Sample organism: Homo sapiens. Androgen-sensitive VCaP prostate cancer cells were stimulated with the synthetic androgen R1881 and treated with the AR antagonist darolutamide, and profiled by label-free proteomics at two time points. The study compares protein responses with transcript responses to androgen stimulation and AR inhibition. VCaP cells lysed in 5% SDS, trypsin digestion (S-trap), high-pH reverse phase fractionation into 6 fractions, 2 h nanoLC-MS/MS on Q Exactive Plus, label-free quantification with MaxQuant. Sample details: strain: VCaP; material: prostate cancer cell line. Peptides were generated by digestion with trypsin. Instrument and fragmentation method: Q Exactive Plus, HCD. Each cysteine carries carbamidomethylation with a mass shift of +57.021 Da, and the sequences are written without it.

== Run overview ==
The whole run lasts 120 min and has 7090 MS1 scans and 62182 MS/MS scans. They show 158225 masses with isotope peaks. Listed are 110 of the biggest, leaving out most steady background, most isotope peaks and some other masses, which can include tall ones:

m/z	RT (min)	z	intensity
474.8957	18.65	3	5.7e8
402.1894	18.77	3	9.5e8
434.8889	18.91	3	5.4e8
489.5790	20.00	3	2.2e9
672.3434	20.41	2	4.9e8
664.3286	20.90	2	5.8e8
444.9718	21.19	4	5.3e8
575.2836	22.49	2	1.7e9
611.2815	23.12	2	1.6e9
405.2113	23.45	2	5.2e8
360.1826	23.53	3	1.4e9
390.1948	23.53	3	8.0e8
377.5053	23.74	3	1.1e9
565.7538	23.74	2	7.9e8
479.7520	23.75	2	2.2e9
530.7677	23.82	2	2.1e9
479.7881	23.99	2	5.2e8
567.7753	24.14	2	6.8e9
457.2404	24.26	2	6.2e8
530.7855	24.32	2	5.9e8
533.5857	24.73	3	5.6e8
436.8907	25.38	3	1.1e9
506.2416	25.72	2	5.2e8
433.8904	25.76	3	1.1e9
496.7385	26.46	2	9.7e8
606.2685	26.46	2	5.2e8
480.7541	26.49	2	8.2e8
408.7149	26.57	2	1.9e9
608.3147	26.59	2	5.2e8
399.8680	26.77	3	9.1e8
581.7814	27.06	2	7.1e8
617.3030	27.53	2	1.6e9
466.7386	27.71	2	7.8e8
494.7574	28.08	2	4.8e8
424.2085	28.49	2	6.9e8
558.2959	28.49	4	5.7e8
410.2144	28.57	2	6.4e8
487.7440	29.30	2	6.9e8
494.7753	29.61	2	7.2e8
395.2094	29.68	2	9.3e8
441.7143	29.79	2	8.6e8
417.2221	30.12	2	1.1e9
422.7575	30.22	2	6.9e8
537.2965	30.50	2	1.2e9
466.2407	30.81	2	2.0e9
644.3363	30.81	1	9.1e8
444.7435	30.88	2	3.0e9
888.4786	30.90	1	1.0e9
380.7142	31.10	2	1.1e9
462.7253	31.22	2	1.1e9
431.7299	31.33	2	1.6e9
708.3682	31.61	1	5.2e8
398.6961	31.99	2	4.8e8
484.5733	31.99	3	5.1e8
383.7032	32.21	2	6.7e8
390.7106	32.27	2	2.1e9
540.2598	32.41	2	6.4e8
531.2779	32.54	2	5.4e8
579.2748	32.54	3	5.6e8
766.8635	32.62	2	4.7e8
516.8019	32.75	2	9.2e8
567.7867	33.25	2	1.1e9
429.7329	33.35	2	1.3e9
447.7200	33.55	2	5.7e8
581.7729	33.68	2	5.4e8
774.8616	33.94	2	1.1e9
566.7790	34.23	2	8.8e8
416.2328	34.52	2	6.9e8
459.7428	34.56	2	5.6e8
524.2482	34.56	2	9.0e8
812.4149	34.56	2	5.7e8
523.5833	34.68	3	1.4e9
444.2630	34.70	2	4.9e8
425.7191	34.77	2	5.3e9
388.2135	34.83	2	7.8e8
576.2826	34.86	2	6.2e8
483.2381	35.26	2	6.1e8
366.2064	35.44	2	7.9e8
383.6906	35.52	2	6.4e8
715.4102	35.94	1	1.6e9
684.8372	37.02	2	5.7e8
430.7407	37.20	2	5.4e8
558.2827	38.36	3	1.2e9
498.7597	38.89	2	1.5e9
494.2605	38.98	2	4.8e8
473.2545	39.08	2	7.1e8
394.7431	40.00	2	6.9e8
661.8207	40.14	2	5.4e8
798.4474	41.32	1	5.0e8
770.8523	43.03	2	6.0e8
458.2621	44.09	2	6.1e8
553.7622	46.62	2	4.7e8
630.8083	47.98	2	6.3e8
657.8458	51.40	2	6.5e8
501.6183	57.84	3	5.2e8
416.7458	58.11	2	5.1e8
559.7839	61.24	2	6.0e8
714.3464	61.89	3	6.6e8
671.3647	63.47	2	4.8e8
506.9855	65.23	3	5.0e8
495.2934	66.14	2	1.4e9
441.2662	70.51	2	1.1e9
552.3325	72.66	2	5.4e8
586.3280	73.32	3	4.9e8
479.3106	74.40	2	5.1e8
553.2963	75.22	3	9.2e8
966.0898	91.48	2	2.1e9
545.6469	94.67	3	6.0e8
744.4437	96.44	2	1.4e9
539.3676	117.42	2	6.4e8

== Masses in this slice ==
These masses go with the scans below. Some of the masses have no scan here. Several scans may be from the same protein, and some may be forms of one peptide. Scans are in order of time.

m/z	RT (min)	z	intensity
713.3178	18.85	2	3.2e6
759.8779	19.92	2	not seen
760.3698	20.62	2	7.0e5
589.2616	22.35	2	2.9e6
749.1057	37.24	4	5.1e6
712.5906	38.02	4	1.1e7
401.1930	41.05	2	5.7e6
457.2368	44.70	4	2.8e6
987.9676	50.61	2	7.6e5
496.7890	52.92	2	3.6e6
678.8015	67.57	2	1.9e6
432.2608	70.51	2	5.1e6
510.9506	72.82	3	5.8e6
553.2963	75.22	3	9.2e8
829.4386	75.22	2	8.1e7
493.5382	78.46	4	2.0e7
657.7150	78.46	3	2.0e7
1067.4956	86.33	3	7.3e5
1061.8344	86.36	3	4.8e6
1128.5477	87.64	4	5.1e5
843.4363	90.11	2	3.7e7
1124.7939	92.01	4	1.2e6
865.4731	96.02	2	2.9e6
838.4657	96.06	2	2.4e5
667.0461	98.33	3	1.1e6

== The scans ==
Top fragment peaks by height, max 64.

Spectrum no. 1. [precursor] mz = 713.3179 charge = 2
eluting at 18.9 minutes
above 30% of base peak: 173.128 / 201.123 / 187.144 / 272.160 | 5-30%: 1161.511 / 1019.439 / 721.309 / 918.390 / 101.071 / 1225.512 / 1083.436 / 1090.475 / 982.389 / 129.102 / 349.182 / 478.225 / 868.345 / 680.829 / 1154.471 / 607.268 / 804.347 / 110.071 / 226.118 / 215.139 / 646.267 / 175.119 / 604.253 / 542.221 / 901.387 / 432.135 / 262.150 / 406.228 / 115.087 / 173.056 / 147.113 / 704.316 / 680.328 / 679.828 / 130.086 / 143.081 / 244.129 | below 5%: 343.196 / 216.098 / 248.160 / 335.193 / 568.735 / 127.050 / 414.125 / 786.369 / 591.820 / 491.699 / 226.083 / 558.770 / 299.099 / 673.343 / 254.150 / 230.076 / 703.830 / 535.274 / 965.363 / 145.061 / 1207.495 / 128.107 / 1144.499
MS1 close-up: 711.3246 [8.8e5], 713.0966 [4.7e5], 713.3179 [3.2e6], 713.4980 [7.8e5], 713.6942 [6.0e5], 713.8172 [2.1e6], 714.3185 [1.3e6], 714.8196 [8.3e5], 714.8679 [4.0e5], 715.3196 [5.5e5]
Interpretation: TVAATNM[+15.9949]NEESSR, probability 99%
Peaks accounted for:
mz,ion
115.087,int. AA-CO
143.081,int. AA
173.128,a2
175.119,y1
201.123,b2
216.098,int. TN
226.118,int. AAT-H2O
244.129,int. AAT
254.150,b3-H2O
262.150,y2
272.160,b3
343.196,b4
349.182,y3
478.225,y4
491.699,y8²⁺
542.221,y9²⁺
568.735,y10-H2O²⁺
604.253,y11-H2O²⁺
607.268,y5
704.316,p-H2O²⁺
721.309,y6
804.347,y7-CH4SO
868.345,y7
918.390,y8-CH4SO
965.363,y8-NH3
982.389,y8
1019.439,y9-CH4SO
1083.436,y9
1090.475,y10-CH4SO
1154.471,y10
1161.511,y11-CH4SO
1207.495,y11-H2O
1225.512,y11

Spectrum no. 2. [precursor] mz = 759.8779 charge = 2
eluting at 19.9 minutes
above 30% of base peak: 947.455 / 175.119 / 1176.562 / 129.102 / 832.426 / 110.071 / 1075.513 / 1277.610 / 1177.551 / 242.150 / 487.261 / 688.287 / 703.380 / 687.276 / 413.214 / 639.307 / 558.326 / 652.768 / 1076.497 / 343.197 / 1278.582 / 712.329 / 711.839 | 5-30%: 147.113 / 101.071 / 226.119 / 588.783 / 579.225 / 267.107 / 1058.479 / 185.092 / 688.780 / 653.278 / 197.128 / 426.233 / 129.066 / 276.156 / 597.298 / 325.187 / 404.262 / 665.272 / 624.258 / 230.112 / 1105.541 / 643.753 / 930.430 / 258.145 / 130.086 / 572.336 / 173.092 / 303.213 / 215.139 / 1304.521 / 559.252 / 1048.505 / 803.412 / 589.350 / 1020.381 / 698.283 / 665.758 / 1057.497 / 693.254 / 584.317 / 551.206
Interpretation: GALTTQDENGQTKR, probability 99%
Peaks accounted for:
mz,ion
101.071,a2
129.066,b2
175.119,y1
197.128,int. LT-H2O
215.139,int. LT
230.112,int. TQ
242.150,b3
303.213,y2
325.187,b4-H2O
343.197,b4
404.262,y3
426.233,b5-H2O
588.783,y10²⁺
639.307,y11²⁺
703.380,y6
832.426,y7
947.455,y8
1057.497,y9-H2O
1058.479,y9-NH3
1075.513,y9
1176.562,y10
1277.610,y11

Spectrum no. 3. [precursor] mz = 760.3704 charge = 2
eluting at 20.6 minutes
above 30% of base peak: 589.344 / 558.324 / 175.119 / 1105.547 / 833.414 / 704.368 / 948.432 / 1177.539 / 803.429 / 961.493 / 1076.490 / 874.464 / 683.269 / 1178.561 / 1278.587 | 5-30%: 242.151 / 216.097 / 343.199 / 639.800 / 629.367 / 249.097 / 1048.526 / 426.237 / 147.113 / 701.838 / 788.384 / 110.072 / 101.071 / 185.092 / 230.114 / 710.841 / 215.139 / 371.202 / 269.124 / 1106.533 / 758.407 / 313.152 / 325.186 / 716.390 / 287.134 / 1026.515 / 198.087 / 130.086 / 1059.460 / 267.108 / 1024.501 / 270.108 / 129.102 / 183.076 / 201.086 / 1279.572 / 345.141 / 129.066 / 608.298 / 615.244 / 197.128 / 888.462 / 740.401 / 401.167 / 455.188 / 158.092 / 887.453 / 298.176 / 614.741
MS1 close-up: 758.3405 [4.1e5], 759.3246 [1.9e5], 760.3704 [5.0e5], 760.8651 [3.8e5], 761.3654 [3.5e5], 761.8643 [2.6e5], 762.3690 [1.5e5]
Compared with scan 2, this peptide measures about 0.99 Da heavier. Shared peaks include that scan's b2, b3, b4 and y1. Moved by the same mass: scan 2's y6 to 704.368, y7 to 833.414, y8 to 948.432, y9 to 1076.490, y10 to 1177.539.
Interpretation: GALTTQDEN[+0.9840]GQTKR, probability 99%
Peaks accounted for:
mz,ion
101.071,a2
129.066,b2
158.092,y1-NH3
175.119,y1
242.151,b3
269.124,int. GQT-H2O
287.134,int. GQT
325.186,b4-H2O
343.199,b4
345.141,int. TQD
426.237,b5-H2O
589.344,y5
639.800,y11²⁺
704.368,y6
833.414,y7
948.432,y8
1059.460,y9-NH3
1076.490,y9
1177.539,y10
1278.587,y11

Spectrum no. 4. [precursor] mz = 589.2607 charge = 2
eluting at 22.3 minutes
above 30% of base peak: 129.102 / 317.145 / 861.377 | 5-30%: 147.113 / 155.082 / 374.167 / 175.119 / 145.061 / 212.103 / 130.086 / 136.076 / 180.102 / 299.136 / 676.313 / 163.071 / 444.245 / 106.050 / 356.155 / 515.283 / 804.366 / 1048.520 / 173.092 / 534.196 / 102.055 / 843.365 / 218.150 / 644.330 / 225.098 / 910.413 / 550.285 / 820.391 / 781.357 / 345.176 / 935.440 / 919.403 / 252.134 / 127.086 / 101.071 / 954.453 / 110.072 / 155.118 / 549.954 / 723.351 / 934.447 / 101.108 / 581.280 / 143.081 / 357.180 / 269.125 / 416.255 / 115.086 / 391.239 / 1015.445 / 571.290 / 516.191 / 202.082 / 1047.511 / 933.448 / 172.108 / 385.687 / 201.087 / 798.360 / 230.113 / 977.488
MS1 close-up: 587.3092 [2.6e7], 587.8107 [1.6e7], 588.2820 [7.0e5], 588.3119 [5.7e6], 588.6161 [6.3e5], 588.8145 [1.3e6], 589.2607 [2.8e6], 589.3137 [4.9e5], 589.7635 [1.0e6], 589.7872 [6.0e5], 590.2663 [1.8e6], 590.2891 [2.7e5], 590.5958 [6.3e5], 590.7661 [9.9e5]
Interpretation: KTDVAECGPGGS, probability 99%
Peaks accounted for:
mz,ion
101.108,a1
102.055,imm. E
106.050,y1
145.061,y2-H2O
163.071,y2
202.082,y3-H2O
212.103,int. GPG
269.125,int. GPGG
299.136,y4-H2O
317.145,y4
345.176,b3
356.155,y5-H2O
374.167,y5
444.245,b4
515.283,b5
516.191,y6-H2O
534.196,y6
644.330,b6
843.365,b8-H2O
861.377,b8
1015.445,b10

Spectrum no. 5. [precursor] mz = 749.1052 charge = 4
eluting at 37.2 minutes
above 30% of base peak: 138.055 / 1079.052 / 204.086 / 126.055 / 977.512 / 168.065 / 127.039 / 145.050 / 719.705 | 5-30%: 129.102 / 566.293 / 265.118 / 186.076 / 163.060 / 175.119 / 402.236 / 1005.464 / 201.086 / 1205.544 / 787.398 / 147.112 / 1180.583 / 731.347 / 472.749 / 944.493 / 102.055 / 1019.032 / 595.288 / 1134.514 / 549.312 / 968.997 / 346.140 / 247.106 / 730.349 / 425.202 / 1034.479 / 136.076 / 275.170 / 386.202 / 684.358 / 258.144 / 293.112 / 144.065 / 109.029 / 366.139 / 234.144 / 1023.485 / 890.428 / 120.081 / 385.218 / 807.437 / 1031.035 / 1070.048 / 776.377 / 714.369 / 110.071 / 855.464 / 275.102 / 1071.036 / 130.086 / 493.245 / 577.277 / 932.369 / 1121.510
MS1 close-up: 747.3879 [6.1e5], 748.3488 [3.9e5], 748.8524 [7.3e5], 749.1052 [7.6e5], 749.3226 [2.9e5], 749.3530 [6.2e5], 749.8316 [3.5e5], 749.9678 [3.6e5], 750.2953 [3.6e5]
Interpretation: KFLN[+1038.3751]ESYKHEQVYIR isolated at M+1, probability 90%
Peaks accounted for:
mz,ion
102.055,imm. E
110.071,imm. H
120.081,imm. F
136.076,imm. Y
138.055,HexNAc fragment
144.065,HexNAc fragment
168.065,HexNAc-2H2O
175.119,y1
186.076,HexNAc-H2O
204.086,HexNAc
366.139,HexHexNAc
472.749,y7²⁺
719.705,Y1³⁺
787.398,Y2³⁺
807.437,y6
944.493,y7
977.512,Y0²⁺
1079.052,Y1²⁺
1180.583,Y2²⁺

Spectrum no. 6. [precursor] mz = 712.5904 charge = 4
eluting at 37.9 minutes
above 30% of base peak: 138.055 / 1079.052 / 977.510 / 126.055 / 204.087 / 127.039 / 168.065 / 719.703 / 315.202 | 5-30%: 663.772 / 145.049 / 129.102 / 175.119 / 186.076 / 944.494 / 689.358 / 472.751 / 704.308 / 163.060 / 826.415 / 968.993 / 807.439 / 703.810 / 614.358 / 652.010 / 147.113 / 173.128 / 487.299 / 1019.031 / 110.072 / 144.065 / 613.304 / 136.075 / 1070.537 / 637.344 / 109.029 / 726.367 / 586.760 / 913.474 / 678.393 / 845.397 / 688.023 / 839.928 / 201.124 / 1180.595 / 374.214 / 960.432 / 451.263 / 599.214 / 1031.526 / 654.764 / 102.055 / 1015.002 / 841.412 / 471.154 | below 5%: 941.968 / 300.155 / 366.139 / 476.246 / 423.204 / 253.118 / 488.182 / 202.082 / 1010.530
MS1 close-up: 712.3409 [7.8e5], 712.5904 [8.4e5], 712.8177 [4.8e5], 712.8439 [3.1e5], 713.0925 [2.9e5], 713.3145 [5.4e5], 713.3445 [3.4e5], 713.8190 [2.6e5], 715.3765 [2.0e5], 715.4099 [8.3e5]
Interpretation: KFLN[+892.3172]ESYKHEQVYIR isolated at M+1, probability 90%
Peaks accounted for:
mz,ion
102.055,imm. E
110.072,imm. H
136.075,imm. Y
138.055,HexNAc fragment
144.065,HexNAc fragment
168.065,HexNAc-2H2O
175.119,y1
186.076,HexNAc-H2O
204.087,HexNAc
366.139,HexHexNAc
451.263,y3
472.751,y7²⁺
652.010,Y0³⁺
678.393,y5
719.703,Y1³⁺
726.367,y11²⁺
807.439,y6
839.928,y13²⁺
841.412,Y3³⁺
944.494,y7
977.510,Y0²⁺
1010.530,b8
1079.052,Y1²⁺
1180.595,Y2²⁺

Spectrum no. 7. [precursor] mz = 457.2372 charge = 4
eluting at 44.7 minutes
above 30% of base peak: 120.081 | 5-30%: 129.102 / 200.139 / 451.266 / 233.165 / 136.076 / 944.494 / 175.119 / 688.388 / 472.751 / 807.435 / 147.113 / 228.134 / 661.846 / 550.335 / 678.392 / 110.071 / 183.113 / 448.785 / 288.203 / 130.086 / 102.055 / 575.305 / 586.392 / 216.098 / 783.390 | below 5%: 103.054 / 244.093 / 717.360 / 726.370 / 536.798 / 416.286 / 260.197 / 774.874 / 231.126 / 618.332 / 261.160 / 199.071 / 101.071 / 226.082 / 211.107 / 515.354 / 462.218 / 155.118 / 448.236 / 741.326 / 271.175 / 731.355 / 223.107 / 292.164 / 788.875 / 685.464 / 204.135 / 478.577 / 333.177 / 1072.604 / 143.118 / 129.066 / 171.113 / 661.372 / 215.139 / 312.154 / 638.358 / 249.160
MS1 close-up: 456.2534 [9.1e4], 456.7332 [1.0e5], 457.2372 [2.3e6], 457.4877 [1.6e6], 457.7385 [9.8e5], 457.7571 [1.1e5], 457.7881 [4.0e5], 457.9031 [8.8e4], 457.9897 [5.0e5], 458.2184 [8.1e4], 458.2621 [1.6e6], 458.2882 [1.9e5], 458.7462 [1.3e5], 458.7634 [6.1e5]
Interpretation: FLNESYKHEQVYIR, probability 99%
Peaks accounted for:
mz,ion
101.071,imm. Q
102.055,imm. E
110.071,imm. H
120.081,imm. F
136.076,imm. Y
175.119,y1
200.139,int. LN-CO
216.098,int. NE-CO
226.082,int. NE-H2O
228.134,int. LN
233.165,a2
244.093,int. NE
261.160,b2
271.175,y2-NH3
288.203,y2
292.164,int. YK
451.266,y3
472.751,y7²⁺
536.798,y8²⁺
550.335,y4
618.332,y9²⁺
661.372,y5-NH3
661.846,y10²⁺
678.392,y5
717.360,y11-H2O²⁺
726.370,y11²⁺
774.874,y12-NH3²⁺
783.390,y12²⁺
807.435,y6
944.494,y7

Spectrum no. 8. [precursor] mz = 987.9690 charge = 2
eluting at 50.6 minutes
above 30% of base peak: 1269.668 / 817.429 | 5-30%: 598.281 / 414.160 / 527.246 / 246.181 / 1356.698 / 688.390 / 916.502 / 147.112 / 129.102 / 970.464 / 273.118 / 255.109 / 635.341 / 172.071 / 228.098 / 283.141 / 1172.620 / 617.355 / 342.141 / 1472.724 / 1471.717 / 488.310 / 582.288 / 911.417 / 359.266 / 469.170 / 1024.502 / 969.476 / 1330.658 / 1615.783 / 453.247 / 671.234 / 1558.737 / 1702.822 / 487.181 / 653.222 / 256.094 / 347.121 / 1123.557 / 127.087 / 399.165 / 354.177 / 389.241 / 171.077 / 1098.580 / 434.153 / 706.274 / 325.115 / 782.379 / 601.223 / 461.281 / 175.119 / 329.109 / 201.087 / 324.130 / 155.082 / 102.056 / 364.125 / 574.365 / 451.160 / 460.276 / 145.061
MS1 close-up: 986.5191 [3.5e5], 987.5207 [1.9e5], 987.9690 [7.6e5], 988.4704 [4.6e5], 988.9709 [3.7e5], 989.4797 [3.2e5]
Interpretation: NGTSGSDSPGQAVEAEEIVK, probability 99%
Peaks accounted for:
mz,ion
102.056,imm. E
127.087,int. PG-CO
129.102,y1-H2O
145.061,int. SG
147.112,y1
155.082,int. PG
172.071,b2
201.087,int. EA
246.181,y2
255.109,b3-H2O
256.094,b3-NH3
273.118,b3
283.141,int. PGQ
342.141,b4-H2O
347.121,int. SGSD
354.177,int. PGQA
359.266,y3
399.165,b5-H2O
453.247,int. PGQAV
487.181,b6-NH3
488.310,y4
582.288,int. PGQAVE
601.223,b7-H2O
617.355,y5
635.341,y12²⁺
688.390,y6
706.274,b8
817.429,y7
916.502,y8
1098.580,y10-NH3
1172.620,y11
1269.668,y12
1356.698,y13
1471.717,y14
1472.724,y14 M+1
1558.737,y15
1615.783,y16
1702.822,y17

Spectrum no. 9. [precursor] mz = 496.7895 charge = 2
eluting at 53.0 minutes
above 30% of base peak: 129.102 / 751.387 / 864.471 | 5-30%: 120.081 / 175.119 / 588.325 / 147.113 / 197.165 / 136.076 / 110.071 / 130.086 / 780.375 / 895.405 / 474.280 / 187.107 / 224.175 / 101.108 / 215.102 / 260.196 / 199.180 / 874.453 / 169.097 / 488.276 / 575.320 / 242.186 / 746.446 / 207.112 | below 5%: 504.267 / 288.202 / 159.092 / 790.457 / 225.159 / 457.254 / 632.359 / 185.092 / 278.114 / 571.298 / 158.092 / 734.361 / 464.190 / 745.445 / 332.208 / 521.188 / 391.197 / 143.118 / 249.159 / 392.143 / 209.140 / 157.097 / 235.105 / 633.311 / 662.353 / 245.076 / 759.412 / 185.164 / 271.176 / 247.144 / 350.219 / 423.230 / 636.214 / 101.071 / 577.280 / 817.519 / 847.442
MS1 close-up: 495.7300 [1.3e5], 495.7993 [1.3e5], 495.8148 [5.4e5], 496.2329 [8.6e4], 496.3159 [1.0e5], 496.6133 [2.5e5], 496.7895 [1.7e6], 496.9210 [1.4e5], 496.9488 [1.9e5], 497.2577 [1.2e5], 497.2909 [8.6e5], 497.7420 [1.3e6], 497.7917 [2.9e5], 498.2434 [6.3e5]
Interpretation: KLYNWLR, probability 99%
Peaks accounted for:
mz,ion
101.108,a1
136.076,imm. Y
158.092,y1-NH3
159.092,imm. W
175.119,y1
224.175,b2-H2O
225.159,b2-NH3
242.186,b2
271.176,y2-NH3
278.114,int. YN
288.202,y2
391.197,int. LYN
457.254,y3-NH3
464.190,int. YNW
474.280,y3
488.276,p-NH3²⁺
571.298,y4-NH3
577.280,int. LYNW
588.325,y4
734.361,y5-NH3
751.387,y5
847.442,y6-NH3
864.471,y6

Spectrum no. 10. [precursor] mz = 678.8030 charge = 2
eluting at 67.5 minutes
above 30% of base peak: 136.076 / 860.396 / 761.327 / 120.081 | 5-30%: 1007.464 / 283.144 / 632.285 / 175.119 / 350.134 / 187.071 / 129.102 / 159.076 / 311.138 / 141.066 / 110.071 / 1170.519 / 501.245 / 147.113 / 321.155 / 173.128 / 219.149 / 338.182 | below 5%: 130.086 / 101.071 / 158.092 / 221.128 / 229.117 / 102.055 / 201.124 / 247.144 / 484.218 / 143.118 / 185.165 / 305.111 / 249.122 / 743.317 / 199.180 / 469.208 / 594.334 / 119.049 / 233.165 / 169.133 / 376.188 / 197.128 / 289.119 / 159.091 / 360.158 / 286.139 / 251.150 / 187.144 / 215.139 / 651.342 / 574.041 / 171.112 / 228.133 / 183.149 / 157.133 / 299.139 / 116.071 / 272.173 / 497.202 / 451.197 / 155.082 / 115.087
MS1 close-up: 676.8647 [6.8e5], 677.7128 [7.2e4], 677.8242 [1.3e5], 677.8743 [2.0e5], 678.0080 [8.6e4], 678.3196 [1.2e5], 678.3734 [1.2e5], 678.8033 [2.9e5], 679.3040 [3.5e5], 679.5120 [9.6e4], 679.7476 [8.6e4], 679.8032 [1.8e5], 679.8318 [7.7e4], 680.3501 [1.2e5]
Interpretation: GEYFVEMYYR, probability 99%
Peaks accounted for:
mz,ion
102.055,imm. E
120.081,imm. F
136.076,imm. Y
158.092,y1-NH3
159.076,a2
175.119,y1
187.071,b2
201.124,int. VE-CO
219.149,int. FV-CO
229.117,int. VE
247.144,int. FV
283.144,int. YF-CO
311.138,int. YF
321.155,y2-NH3
338.182,y2
350.134,b3
360.158,int. VEM
376.188,int. FVE
469.208,a4
484.218,y3-NH3
497.202,b4
501.245,y3
632.285,y4
743.317,y5-H2O
761.327,y5
860.396,y6
1007.464,y7
1170.519,y8

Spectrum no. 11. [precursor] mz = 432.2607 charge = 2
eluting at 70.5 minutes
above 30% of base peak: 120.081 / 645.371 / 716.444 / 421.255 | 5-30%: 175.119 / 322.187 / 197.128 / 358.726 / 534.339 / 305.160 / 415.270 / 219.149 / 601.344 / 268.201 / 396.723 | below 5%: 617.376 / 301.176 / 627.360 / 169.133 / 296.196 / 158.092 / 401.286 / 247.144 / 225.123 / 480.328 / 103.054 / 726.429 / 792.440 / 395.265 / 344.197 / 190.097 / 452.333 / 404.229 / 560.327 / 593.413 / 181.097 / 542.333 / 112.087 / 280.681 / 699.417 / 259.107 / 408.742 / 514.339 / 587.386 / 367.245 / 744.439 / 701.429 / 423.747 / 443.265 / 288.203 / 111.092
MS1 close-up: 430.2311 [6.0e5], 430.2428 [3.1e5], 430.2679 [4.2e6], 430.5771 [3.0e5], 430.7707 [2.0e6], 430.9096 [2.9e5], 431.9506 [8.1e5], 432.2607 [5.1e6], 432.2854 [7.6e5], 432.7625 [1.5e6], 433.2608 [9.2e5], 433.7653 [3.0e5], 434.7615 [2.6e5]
Interpretation: FVT[-18.0106]LVFR, probability 90%
Peaks accounted for:
mz,ion
112.087,imm. R-NH3
120.081,imm. F
158.092,y1-NH3
169.133,int. T[-18.0106]L-CO
175.119,y1
197.128,int. T[-18.0106]L
219.149,a2
247.144,b2
296.196,int. VT[-18.0106]L
305.160,y2-NH3
322.187,y2
358.726,y6²⁺
395.265,int. VT[-18.0106]LV
404.229,y3-NH3
415.270,a4
421.255,y3
423.747,p-NH3²⁺
443.265,b4
514.339,a5
534.339,y4
542.333,b5
617.376,y5
699.417,y6-NH3
716.444,y6

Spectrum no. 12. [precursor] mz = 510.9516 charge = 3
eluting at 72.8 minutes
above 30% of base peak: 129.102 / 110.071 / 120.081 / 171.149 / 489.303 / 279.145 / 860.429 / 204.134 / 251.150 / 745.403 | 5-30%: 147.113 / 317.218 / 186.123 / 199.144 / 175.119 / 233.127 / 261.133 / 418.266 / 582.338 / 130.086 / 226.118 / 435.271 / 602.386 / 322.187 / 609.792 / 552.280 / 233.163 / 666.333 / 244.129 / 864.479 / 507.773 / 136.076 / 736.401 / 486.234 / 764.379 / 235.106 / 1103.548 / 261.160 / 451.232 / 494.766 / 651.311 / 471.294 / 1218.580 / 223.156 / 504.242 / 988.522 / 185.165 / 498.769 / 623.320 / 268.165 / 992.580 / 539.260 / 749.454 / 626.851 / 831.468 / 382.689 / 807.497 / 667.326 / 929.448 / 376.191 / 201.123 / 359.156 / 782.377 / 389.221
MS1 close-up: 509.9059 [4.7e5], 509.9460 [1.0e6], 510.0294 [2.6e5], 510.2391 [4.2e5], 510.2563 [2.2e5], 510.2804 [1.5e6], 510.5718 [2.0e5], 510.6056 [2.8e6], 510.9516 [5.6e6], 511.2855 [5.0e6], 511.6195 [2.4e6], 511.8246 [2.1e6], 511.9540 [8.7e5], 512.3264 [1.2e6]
Interpretation: [+27.9949]-LHPYKDFIATLGK, probability 85%
Peaks accounted for:
mz,ion
110.071,imm. H
120.081,imm. F
129.102,y1-H2O
130.086,y1-NH3
136.076,imm. Y
147.113,y1
186.123,y2-H2O
201.123,y4-NH3²⁺
204.134,y2
233.163,int. FI-CO
244.129,int. KD
251.150,a2
261.133,b2-H2O
261.160,int. FI
279.145,b2
317.218,y3
382.689,b6-H2O²⁺
418.266,y4
471.294,y5-H2O
489.303,y5
504.242,int. PYKD
539.260,b4
602.386,y6
626.851,y11²⁺
651.311,int. PYKDF
749.454,y7
764.379,b6-H2O
782.377,b6
864.479,y8
929.448,b7
992.580,y9

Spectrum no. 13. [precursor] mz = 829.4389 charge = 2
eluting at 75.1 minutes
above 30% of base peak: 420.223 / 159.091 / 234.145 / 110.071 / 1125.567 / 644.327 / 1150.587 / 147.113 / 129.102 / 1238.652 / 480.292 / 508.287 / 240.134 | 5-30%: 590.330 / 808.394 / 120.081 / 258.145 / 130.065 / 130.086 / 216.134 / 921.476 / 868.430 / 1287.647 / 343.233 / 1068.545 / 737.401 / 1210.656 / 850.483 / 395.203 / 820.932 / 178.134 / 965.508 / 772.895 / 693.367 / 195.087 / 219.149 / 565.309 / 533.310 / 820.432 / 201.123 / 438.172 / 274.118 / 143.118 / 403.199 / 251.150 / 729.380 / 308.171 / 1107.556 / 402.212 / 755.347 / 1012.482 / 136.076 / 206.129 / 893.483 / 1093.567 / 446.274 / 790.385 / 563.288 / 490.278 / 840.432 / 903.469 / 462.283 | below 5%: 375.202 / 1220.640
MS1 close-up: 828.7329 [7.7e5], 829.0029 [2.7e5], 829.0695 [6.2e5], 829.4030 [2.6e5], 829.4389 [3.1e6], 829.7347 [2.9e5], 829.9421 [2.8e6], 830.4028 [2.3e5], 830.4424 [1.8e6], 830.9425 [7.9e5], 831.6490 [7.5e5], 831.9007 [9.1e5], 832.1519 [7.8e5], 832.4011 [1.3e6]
Interpretation: LSGLHGQDLFGIWSK, probability 99%
Peaks accounted for:
mz,ion
110.071,imm. H
120.081,imm. F
129.102,y1-H2O
130.086,y1-NH3
147.113,y1
159.091,imm. W
195.087,int. HG
201.123,b2
216.134,y2-H2O
234.145,y2
240.134,b3-H2O
251.150,int. LH
258.145,b3
274.118,int. WS
308.171,int. GLH
395.203,int. SGLH
402.212,y3-H2O
403.199,y3-NH3
420.223,y3
438.172,int. HGQD
480.292,a5
490.278,b5-H2O
508.287,b5
533.310,y4
563.288,b11²⁺
565.309,b6
590.330,y5
644.327,y11²⁺
693.367,b7
729.380,y13²⁺
737.401,y6
772.895,y14²⁺
790.385,b8-H2O
808.394,b8
820.432,p-H2O²⁺
820.932,p-NH3²⁺
850.483,y7
893.483,a9
903.469,b9-H2O
921.476,b9
965.508,y8
1068.545,b10
1093.567,y9
1107.556,b11-H2O
1125.567,b11
1150.587,y10
1210.656,a12
1220.640,b12-H2O
1238.652,b12
1287.647,y11

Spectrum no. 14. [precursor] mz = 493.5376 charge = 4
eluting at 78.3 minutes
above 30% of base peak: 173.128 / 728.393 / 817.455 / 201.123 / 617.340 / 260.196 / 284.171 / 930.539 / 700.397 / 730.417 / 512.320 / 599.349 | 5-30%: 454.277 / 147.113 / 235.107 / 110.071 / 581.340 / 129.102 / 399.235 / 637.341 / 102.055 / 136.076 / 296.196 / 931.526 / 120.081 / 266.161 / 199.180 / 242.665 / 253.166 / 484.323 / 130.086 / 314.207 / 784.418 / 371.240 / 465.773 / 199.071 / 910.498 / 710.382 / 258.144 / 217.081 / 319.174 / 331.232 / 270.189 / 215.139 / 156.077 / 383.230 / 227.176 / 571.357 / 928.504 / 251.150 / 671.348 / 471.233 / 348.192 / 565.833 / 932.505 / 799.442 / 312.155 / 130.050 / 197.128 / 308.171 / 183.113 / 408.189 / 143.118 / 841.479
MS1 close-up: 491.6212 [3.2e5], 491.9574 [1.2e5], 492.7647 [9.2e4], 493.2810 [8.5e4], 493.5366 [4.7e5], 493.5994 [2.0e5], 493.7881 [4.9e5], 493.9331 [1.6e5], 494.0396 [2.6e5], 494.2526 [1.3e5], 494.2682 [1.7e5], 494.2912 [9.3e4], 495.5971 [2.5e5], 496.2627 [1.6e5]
Interpretation: LRELSELSLLSLYGIHK, probability 99%
Peaks accounted for:
mz,ion
102.055,imm. E
110.071,imm. H
129.102,y1-H2O
130.086,y1-NH3
136.076,imm. Y
147.113,y1
173.128,int. LS-CO
183.113,int. LS-H2O
199.071,int. SE-H2O
199.180,int. LL-CO
201.123,int. LS
217.081,int. SE
227.176,int. LL
251.150,int. IH
253.166,b2-NH3
266.161,y2-H2O
270.189,b2
284.171,y2
296.196,int. LSL-H2O
308.171,int. GIH
314.207,int. LSL
371.240,a3
399.235,b3
454.277,y4
465.773,y8²⁺
471.233,int. YGIH
484.323,a4
512.320,b4
565.833,y10²⁺
571.357,a5
581.340,b5-H2O
599.349,b5
617.340,y5
700.397,a6
710.382,b6-H2O
728.393,b6
730.417,y6
799.442,y7-H2O
817.455,y7
841.479,b7
910.498,b8-H2O
928.504,b8
930.539,y8

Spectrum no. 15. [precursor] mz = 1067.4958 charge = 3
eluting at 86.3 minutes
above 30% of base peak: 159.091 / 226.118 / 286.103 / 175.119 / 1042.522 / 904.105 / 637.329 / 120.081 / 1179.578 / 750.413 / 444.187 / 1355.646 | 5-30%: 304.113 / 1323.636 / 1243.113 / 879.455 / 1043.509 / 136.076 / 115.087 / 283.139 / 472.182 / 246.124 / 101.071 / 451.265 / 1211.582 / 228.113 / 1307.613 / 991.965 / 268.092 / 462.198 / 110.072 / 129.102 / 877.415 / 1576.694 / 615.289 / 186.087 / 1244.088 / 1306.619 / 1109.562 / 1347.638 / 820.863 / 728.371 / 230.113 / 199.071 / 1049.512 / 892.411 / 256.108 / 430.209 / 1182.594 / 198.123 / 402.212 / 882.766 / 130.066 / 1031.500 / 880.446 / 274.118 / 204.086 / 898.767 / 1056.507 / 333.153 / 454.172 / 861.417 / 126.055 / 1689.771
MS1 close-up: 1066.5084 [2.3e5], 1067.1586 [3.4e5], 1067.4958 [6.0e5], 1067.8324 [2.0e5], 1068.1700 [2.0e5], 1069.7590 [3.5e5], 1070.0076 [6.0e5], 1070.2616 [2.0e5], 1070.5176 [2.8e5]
Interpretation: ESSWPQGFGQLTQLGM[+15.9949]EQHYELGEYIR isolated at M+1, probability 70% / ESSWPQ[+0.9840]GFGQLTQLGM[+15.9949]EQHYELGEYIR, probability 15%
Peaks accounted for (first sequence):
mz,ion
101.071,imm. Q
110.072,imm. H
120.081,imm. F
136.076,imm. Y
159.091,imm. W
175.119,y1
186.087,int. QG
198.123,int. PQ-CO
199.071,b2-H2O
226.118,int. PQ
230.113,int. TQ
246.124,int. SW-CO
256.108,int. SW-H2O
274.118,int. SW
283.139,int. PQG
286.103,b3-H2O
304.113,b3
333.153,int. QGF
430.209,int. PQGF
451.265,y3
472.182,b4-H2O
615.289,int. PQGFGQ
637.329,y5
750.413,y6
820.863,y13²⁺
877.415,y14²⁺
879.455,y7
991.965,y16²⁺
1042.522,y8
1179.578,y9
1355.646,y23²⁺

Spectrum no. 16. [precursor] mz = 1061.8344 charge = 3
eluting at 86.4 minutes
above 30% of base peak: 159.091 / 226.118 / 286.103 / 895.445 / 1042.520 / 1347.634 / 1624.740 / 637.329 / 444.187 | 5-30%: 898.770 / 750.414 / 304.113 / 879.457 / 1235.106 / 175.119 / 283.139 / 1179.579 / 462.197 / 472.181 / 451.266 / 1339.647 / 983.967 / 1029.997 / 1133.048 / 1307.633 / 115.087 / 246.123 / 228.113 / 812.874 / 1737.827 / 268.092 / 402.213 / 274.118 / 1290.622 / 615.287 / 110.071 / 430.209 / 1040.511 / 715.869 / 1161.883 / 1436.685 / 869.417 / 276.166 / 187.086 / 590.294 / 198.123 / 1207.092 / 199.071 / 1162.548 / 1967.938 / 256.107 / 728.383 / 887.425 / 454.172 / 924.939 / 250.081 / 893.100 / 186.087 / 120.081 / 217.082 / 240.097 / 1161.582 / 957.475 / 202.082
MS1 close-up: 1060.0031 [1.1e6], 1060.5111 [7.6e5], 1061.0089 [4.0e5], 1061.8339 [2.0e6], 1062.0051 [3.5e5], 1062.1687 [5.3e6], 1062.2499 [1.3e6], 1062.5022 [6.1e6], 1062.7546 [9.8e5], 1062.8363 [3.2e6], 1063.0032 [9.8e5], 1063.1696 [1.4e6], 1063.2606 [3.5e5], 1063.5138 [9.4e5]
Interpretation: ESSWPQGFGQLTQLGMEQHYELGEYIR, probability 99%
Peaks accounted for:
mz,ion
110.071,imm. H
120.081,imm. F
159.091,imm. W
175.119,y1
186.087,int. QG
198.123,int. PQ-CO
199.071,b2-H2O
217.082,b2
226.118,int. PQ
246.123,int. SW-CO
256.107,int. SW-H2O
274.118,int. SW
283.139,int. PQG
286.103,b3-H2O
304.113,b3
430.209,int. PQGF
451.266,y3
472.181,b4-H2O
590.294,y9²⁺
615.287,int. PQGFGQ
637.329,y5
750.414,y6
812.874,y13²⁺
869.417,y14²⁺
879.457,y7
924.939,y15-NH3²⁺
983.967,y16²⁺
1040.511,y17²⁺
1042.520,y8
1133.048,y19²⁺
1162.548,y9-NH3
1179.579,y9
1235.106,y21²⁺
1307.633,y10
1436.685,y11
1624.740,y13
1737.827,y14

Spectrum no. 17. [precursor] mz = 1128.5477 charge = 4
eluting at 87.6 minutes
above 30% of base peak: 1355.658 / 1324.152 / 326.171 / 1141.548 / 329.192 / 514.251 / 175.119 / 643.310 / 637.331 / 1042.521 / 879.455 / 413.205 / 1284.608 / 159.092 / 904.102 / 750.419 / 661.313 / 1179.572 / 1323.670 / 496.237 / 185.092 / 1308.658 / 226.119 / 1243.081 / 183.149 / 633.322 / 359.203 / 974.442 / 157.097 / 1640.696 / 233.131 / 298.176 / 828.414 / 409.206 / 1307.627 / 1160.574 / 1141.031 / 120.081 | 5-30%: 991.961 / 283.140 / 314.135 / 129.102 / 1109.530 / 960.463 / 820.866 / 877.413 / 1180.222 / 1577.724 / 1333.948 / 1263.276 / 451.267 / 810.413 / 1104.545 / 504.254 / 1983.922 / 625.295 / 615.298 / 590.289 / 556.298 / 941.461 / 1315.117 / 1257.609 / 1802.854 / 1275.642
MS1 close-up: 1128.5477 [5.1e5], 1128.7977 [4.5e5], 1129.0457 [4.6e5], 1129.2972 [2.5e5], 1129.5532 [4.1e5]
Against scan 16, this peptide measures about 1327.68 Da heavier. Shared peaks include scan 16's y3, y5, y6, y7, y8, y9, y9²⁺ and y10.
Interpretation: SPIDTFPTDPIKESSWPQGFGQLTQLGM[+15.9949]EQHYELGEYIR, probability 98%
Peaks accounted for:
mz,ion
120.081,imm. F
157.097,a2
159.092,imm. W
175.119,y1
185.092,b2
226.119,int. PQ
283.140,int. PQG
298.176,b3
314.135,int. PTD
326.171,int. PID
413.205,b4
451.267,y3
496.237,b5-H2O
514.251,b5
590.289,y9²⁺
633.322,a6
637.331,y5
643.310,b6-H2O
661.313,b6
750.419,y6
820.866,y13²⁺
877.413,y14²⁺
879.455,y7
904.102,y23³⁺
941.461,y15²⁺
974.442,b9
991.961,y16²⁺
1042.521,y8
1141.031,y19²⁺
1179.572,y9
1243.081,y21²⁺
1307.627,y10
1355.658,y23²⁺

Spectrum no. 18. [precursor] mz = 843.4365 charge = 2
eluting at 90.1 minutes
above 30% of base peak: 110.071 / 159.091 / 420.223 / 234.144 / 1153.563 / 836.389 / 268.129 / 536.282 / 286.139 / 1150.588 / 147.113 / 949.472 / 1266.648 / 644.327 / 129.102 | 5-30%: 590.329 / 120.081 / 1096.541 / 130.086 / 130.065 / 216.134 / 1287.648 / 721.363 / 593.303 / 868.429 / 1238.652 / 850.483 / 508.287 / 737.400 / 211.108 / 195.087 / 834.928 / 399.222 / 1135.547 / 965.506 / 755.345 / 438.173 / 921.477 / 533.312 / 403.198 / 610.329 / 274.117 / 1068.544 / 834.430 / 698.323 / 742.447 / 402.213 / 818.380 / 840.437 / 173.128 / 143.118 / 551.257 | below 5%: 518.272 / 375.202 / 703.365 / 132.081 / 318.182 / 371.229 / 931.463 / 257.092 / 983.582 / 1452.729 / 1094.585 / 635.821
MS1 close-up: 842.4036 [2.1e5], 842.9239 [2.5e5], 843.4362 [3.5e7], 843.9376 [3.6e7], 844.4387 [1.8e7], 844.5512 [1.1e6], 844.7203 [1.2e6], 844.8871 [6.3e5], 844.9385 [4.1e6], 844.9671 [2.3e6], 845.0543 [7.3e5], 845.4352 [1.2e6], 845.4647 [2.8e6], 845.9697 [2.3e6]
Relative to scan 13, the neutral mass is about 28.00 Da heavier. Recurring here: scan 13's y4, y5, y6, y7, y8, y10, y11 and y11²⁺. Moved by the same mass: scan 13's b3 to 286.139, b5 to 536.282, b6 to 593.303, b7 to 721.363, b8 to 836.389.
Interpretation: [+27.9949]-LSGLHGQDLFGIWSK, probability 90%
Peaks accounted for:
mz,ion
110.071,imm. H
120.081,imm. F
129.102,y1-H2O
130.086,y1-NH3
147.113,y1
159.091,imm. W
195.087,int. HG
211.108,b2-H2O
216.134,y2-H2O
234.144,y2
268.129,b3-H2O
274.117,int. WS
286.139,b3
318.182,int. LFG
371.229,a4
399.222,b4
402.213,y3-H2O
403.198,y3-NH3
420.223,y3
438.173,int. HGQD
508.287,a5
518.272,b5-H2O
533.312,y4
536.282,b5
590.329,y5
593.303,b6
644.327,y11²⁺
721.363,b7
737.400,y6
818.380,b8-H2O
834.430,p-H2O²⁺
834.928,p-NH3²⁺
836.389,b8
850.483,y7
921.477,a9
931.463,b9-H2O
949.472,b9
965.506,y8
1068.544,a10
1096.541,b10
1135.547,b11-H2O
1150.588,y10
1153.563,b11
1238.652,a12
1266.648,b12
1287.648,y11
1452.729,b13

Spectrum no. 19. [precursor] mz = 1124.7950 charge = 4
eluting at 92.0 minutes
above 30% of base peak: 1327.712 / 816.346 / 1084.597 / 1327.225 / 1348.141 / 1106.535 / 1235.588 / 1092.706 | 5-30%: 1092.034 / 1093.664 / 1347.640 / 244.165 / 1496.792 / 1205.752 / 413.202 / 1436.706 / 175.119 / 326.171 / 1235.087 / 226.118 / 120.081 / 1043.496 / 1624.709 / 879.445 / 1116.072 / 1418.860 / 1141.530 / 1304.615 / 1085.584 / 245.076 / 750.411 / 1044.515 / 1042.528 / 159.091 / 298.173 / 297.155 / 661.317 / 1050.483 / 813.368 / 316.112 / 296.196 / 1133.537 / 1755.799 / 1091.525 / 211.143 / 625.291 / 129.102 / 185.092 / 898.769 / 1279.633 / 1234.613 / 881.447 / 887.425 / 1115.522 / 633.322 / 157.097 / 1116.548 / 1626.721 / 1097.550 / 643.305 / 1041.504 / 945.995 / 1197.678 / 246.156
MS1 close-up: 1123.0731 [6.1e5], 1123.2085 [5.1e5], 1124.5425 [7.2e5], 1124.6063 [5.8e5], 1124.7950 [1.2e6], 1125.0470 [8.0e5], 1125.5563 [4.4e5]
Against scan 17, the neutral mass is about 15.01 Da lighter. The peaks in common include that scan's b2, b3, b4, b6, y1, y6, y7 and y8. Moved by the same mass, divided by the ion's charge: scan 17's y13²⁺ to 813.368, y19²⁺ to 1133.537, y21²⁺ to 1235.588, y23²⁺ to 1348.141.
Interpretation: SPIDTFPTDPIKESSWPQGFGQLTQLGMEQ[+0.9840]HYELGEYIR, probability 60% / SPIDTFPTDPIKESSWPQGFGQLTQ[+0.9840]LGMEQHYELGEYIR, probability 10% / SPIDTFPTDPIKESSWPQGFGQ[+0.9840]LTQLGMEQHYELGEYIR, probability 5%
The site of the modification is ambiguous.
Peaks accounted for (first sequence):
mz,ion
120.081,imm. F
157.097,a2
159.091,imm. W
175.119,y1
185.092,b2
298.173,b3
326.171,int. PID
413.202,b4
633.322,a6
643.305,b6-H2O
661.317,b6
750.411,y6
813.368,y13²⁺
879.445,y7
1042.528,y8
1133.537,y19²⁺
1235.588,y21²⁺
1348.141,y23²⁺

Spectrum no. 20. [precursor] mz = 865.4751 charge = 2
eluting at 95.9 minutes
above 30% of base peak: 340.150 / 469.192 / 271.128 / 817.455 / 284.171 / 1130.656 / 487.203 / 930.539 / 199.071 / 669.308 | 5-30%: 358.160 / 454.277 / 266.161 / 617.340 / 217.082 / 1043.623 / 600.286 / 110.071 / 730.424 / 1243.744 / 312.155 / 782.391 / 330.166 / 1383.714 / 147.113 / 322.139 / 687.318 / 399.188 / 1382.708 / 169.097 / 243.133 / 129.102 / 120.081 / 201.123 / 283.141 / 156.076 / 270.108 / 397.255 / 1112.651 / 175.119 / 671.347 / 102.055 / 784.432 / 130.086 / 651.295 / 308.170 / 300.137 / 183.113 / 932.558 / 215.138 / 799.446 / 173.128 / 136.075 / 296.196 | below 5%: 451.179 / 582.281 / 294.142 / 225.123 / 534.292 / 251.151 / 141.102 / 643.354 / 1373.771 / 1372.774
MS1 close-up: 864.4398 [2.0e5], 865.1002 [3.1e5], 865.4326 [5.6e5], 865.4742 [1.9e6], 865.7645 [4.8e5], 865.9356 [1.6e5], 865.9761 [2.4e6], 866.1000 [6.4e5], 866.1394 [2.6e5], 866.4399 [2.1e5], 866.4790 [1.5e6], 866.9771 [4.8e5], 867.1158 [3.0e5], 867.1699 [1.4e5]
Compared with scan 14, this peptide measures about 241.19 Da lighter. Recurring here: scan 14's y1, y2, y4, y5, y6, y7 and y8. Moved by the same mass: scan 14's b4 to 271.128 (b2 here), b5 to 358.160 (b3 here), b6 to 487.203 (b4 here), b7 to 600.286 (b5 here), b8 to 687.318 (b6 here).
Interpretation: [+27.9949]-ELSELSLLSLYGIHK, probability 90%
Peaks accounted for:
mz,ion
102.055,imm. E
110.071,imm. H
129.102,y1-H2O
130.086,y1-NH3
136.075,imm. Y
147.113,y1
173.128,int. LS-CO
183.113,int. LS-H2O
199.071,int. SE-H2O
201.123,int. LS
217.082,int. SE
243.133,a2
251.151,int. IH
266.161,y2-H2O
271.128,b2
284.171,y2
308.170,int. GIH
330.166,a3
340.150,b3-H2O
358.160,b3
397.255,y3
454.277,y4
469.192,b4-H2O
487.203,b4
582.281,b5-H2O
600.286,b5
617.340,y5
669.308,b6-H2O
687.318,b6
730.424,y6
782.391,b7-H2O
799.446,y7-H2O
817.455,y7
930.539,y8
1043.623,y9
1112.651,y10-H2O
1130.656,y10
1243.744,y11
1372.774,y12
1373.771,y12 M+1

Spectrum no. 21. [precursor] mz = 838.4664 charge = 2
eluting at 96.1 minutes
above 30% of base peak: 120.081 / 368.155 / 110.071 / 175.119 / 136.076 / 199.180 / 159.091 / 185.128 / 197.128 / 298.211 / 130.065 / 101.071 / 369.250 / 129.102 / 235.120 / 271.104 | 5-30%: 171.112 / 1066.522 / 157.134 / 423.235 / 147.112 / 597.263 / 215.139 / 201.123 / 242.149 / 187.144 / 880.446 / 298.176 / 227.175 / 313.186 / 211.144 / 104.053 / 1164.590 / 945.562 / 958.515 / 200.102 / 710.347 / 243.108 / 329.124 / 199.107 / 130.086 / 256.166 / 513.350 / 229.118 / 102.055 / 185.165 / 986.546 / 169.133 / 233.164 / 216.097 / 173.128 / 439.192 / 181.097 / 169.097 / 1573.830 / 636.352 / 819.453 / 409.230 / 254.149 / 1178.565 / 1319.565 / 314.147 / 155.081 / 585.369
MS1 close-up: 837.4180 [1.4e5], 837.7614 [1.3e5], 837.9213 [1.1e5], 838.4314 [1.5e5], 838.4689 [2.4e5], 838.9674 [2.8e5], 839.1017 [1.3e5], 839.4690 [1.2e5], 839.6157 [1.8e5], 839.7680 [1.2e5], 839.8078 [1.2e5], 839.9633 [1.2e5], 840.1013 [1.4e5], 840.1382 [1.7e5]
Interpretation: ALLALQWGLLSAAPHD, probability 99%
Peaks accounted for:
mz,ion
101.071,imm. Q
110.071,imm. H
157.134,a2
159.091,imm. W
185.128,b2
271.104,y2
298.211,b3
313.186,int. ALQ
368.155,y3
369.250,b4
439.192,y4
597.263,y6
710.347,y7
880.446,y9
1066.522,y10

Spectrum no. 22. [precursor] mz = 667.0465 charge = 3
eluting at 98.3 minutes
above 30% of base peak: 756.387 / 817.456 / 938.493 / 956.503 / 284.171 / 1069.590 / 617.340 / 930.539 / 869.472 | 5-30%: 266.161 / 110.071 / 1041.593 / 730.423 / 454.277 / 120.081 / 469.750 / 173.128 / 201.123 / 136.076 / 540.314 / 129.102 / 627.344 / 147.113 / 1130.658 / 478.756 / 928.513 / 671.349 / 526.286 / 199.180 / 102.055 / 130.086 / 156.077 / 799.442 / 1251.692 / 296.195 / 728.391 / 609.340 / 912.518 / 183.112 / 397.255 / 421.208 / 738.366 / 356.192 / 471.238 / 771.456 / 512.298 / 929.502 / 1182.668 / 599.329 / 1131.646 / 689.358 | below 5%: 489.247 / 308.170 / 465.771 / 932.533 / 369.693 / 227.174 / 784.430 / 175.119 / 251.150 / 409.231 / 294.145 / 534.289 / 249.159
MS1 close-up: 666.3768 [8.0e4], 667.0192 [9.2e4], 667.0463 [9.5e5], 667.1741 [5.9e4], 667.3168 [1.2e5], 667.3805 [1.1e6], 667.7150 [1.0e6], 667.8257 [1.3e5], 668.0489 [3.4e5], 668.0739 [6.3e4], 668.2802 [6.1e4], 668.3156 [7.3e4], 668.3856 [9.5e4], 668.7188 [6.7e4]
Against scan 14, the neutral mass is about 28.00 Da heavier. The peaks in common include scan 14's y1, y2, y4, y5, y6, y7, y8 and y8²⁺. Moved by the same mass: that scan's b4 to 540.314, b5 to 627.344, b6 to 756.387, b7 to 869.472, b8 to 956.503.
Interpretation: [+27.9949]-LRELSELSLLSLYGIHK, probability 80%
Peaks accounted for:
mz,ion
102.055,imm. E
110.071,imm. H
129.102,y1-H2O
130.086,y1-NH3
136.076,imm. Y
147.113,y1
173.128,int. LS-CO
183.112,int. LS-H2O
199.180,int. LL-CO
201.123,int. LS
227.174,int. LL
251.150,int. IH
266.161,y2-H2O
284.171,y2
308.170,int. GIH
369.693,b6-H2O²⁺
397.255,y3
409.231,y7²⁺
421.208,int. SLYG
454.277,y4
465.771,y8²⁺
469.750,b8-H2O²⁺
471.238,int. YGIH
478.756,b8²⁺
540.314,b4
609.340,b5-H2O
617.340,y5
627.344,b5
728.391,a6
730.423,y6
756.387,b6
799.442,y7-H2O
817.456,y7
869.472,b7
928.513,a8
930.539,y8
938.493,b8-H2O
956.503,b8
1041.593,a9
1069.590,b9
1130.658,y10
1182.668,b10
1251.692,b11-H2O

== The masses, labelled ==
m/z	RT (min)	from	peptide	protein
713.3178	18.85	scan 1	TVAATNM[+15.9949]NEESSR	KIF13B (or a close relative)
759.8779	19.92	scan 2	GALTTQDENGQTKR	AKAP8L
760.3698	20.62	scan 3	GALTTQDEN[+0.9840]GQTKR	AKAP8L
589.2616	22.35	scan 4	KTDVAECGPGGS	BRD7
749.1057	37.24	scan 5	KFLN[+1038.3751]ESYKHEQVYIR isolated at M+1	ACP3
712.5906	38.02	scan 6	KFLN[+892.3172]ESYKHEQVYIR isolated at M+1	ACP3
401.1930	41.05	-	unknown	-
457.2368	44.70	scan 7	FLNESYKHEQVYIR	ACP3
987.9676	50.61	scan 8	NGTSGSDSPGQAVEAEEIVK	CTDSPL2
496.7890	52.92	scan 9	KLYNWLR	SUPT6H
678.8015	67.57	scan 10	GEYFVEMYYR	ACP3
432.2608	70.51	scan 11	FVT[-18.0106]LVFR	ACP3
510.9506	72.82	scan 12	[+27.9949]-LHPYKDFIATLGK	ACP3
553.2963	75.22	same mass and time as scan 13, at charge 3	LSGLHGQDLFGIWSK	ACP3
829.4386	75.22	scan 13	LSGLHGQDLFGIWSK	ACP3
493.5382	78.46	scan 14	LRELSELSLLSLYGIHK	ACP3
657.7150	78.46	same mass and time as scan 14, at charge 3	LRELSELSLLSLYGIHK	ACP3
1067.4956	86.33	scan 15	ESSWPQGFGQLTQLGM[+15.9949]EQHYELGEYIR isolated at M+1 (modification uncertain)	ACP3
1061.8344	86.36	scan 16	ESSWPQGFGQLTQLGMEQHYELGEYIR	ACP3
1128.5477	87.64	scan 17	SPIDTFPTDPIKESSWPQGFGQLTQLGM[+15.9949]EQHYELGEYIR	ACP3
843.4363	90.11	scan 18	[+27.9949]-LSGLHGQDLFGIWSK	ACP3
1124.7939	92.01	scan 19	SPIDTFPTDPIKESSWPQGFGQLTQLGMEQ[+0.9840]HYELGEYIR (uncertain)	ACP3, if the peptide is right
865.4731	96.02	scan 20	[+27.9949]-ELSELSLLSLYGIHK	ACP3
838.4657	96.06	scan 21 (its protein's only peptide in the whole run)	ALLALQWGLLSAAPHD	HAGHL (rests on one peptide)
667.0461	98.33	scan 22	[+27.9949]-LRELSELSLLSLYGIHK (uncertain)	ACP3, if the peptide is right

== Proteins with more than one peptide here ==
- Scans 5, 6, 7, 10, 11, 12, 13, 14, 15, 16, 17, 18 and 20: 10 peptides of Prostatic acid phosphatase (ACP3, P15309). These scans cover residues 37-43, 48-86, 91-105, 181-208, 235-251 and 323-332 of its 386 residues. Scans 19 and 22 may belong here too.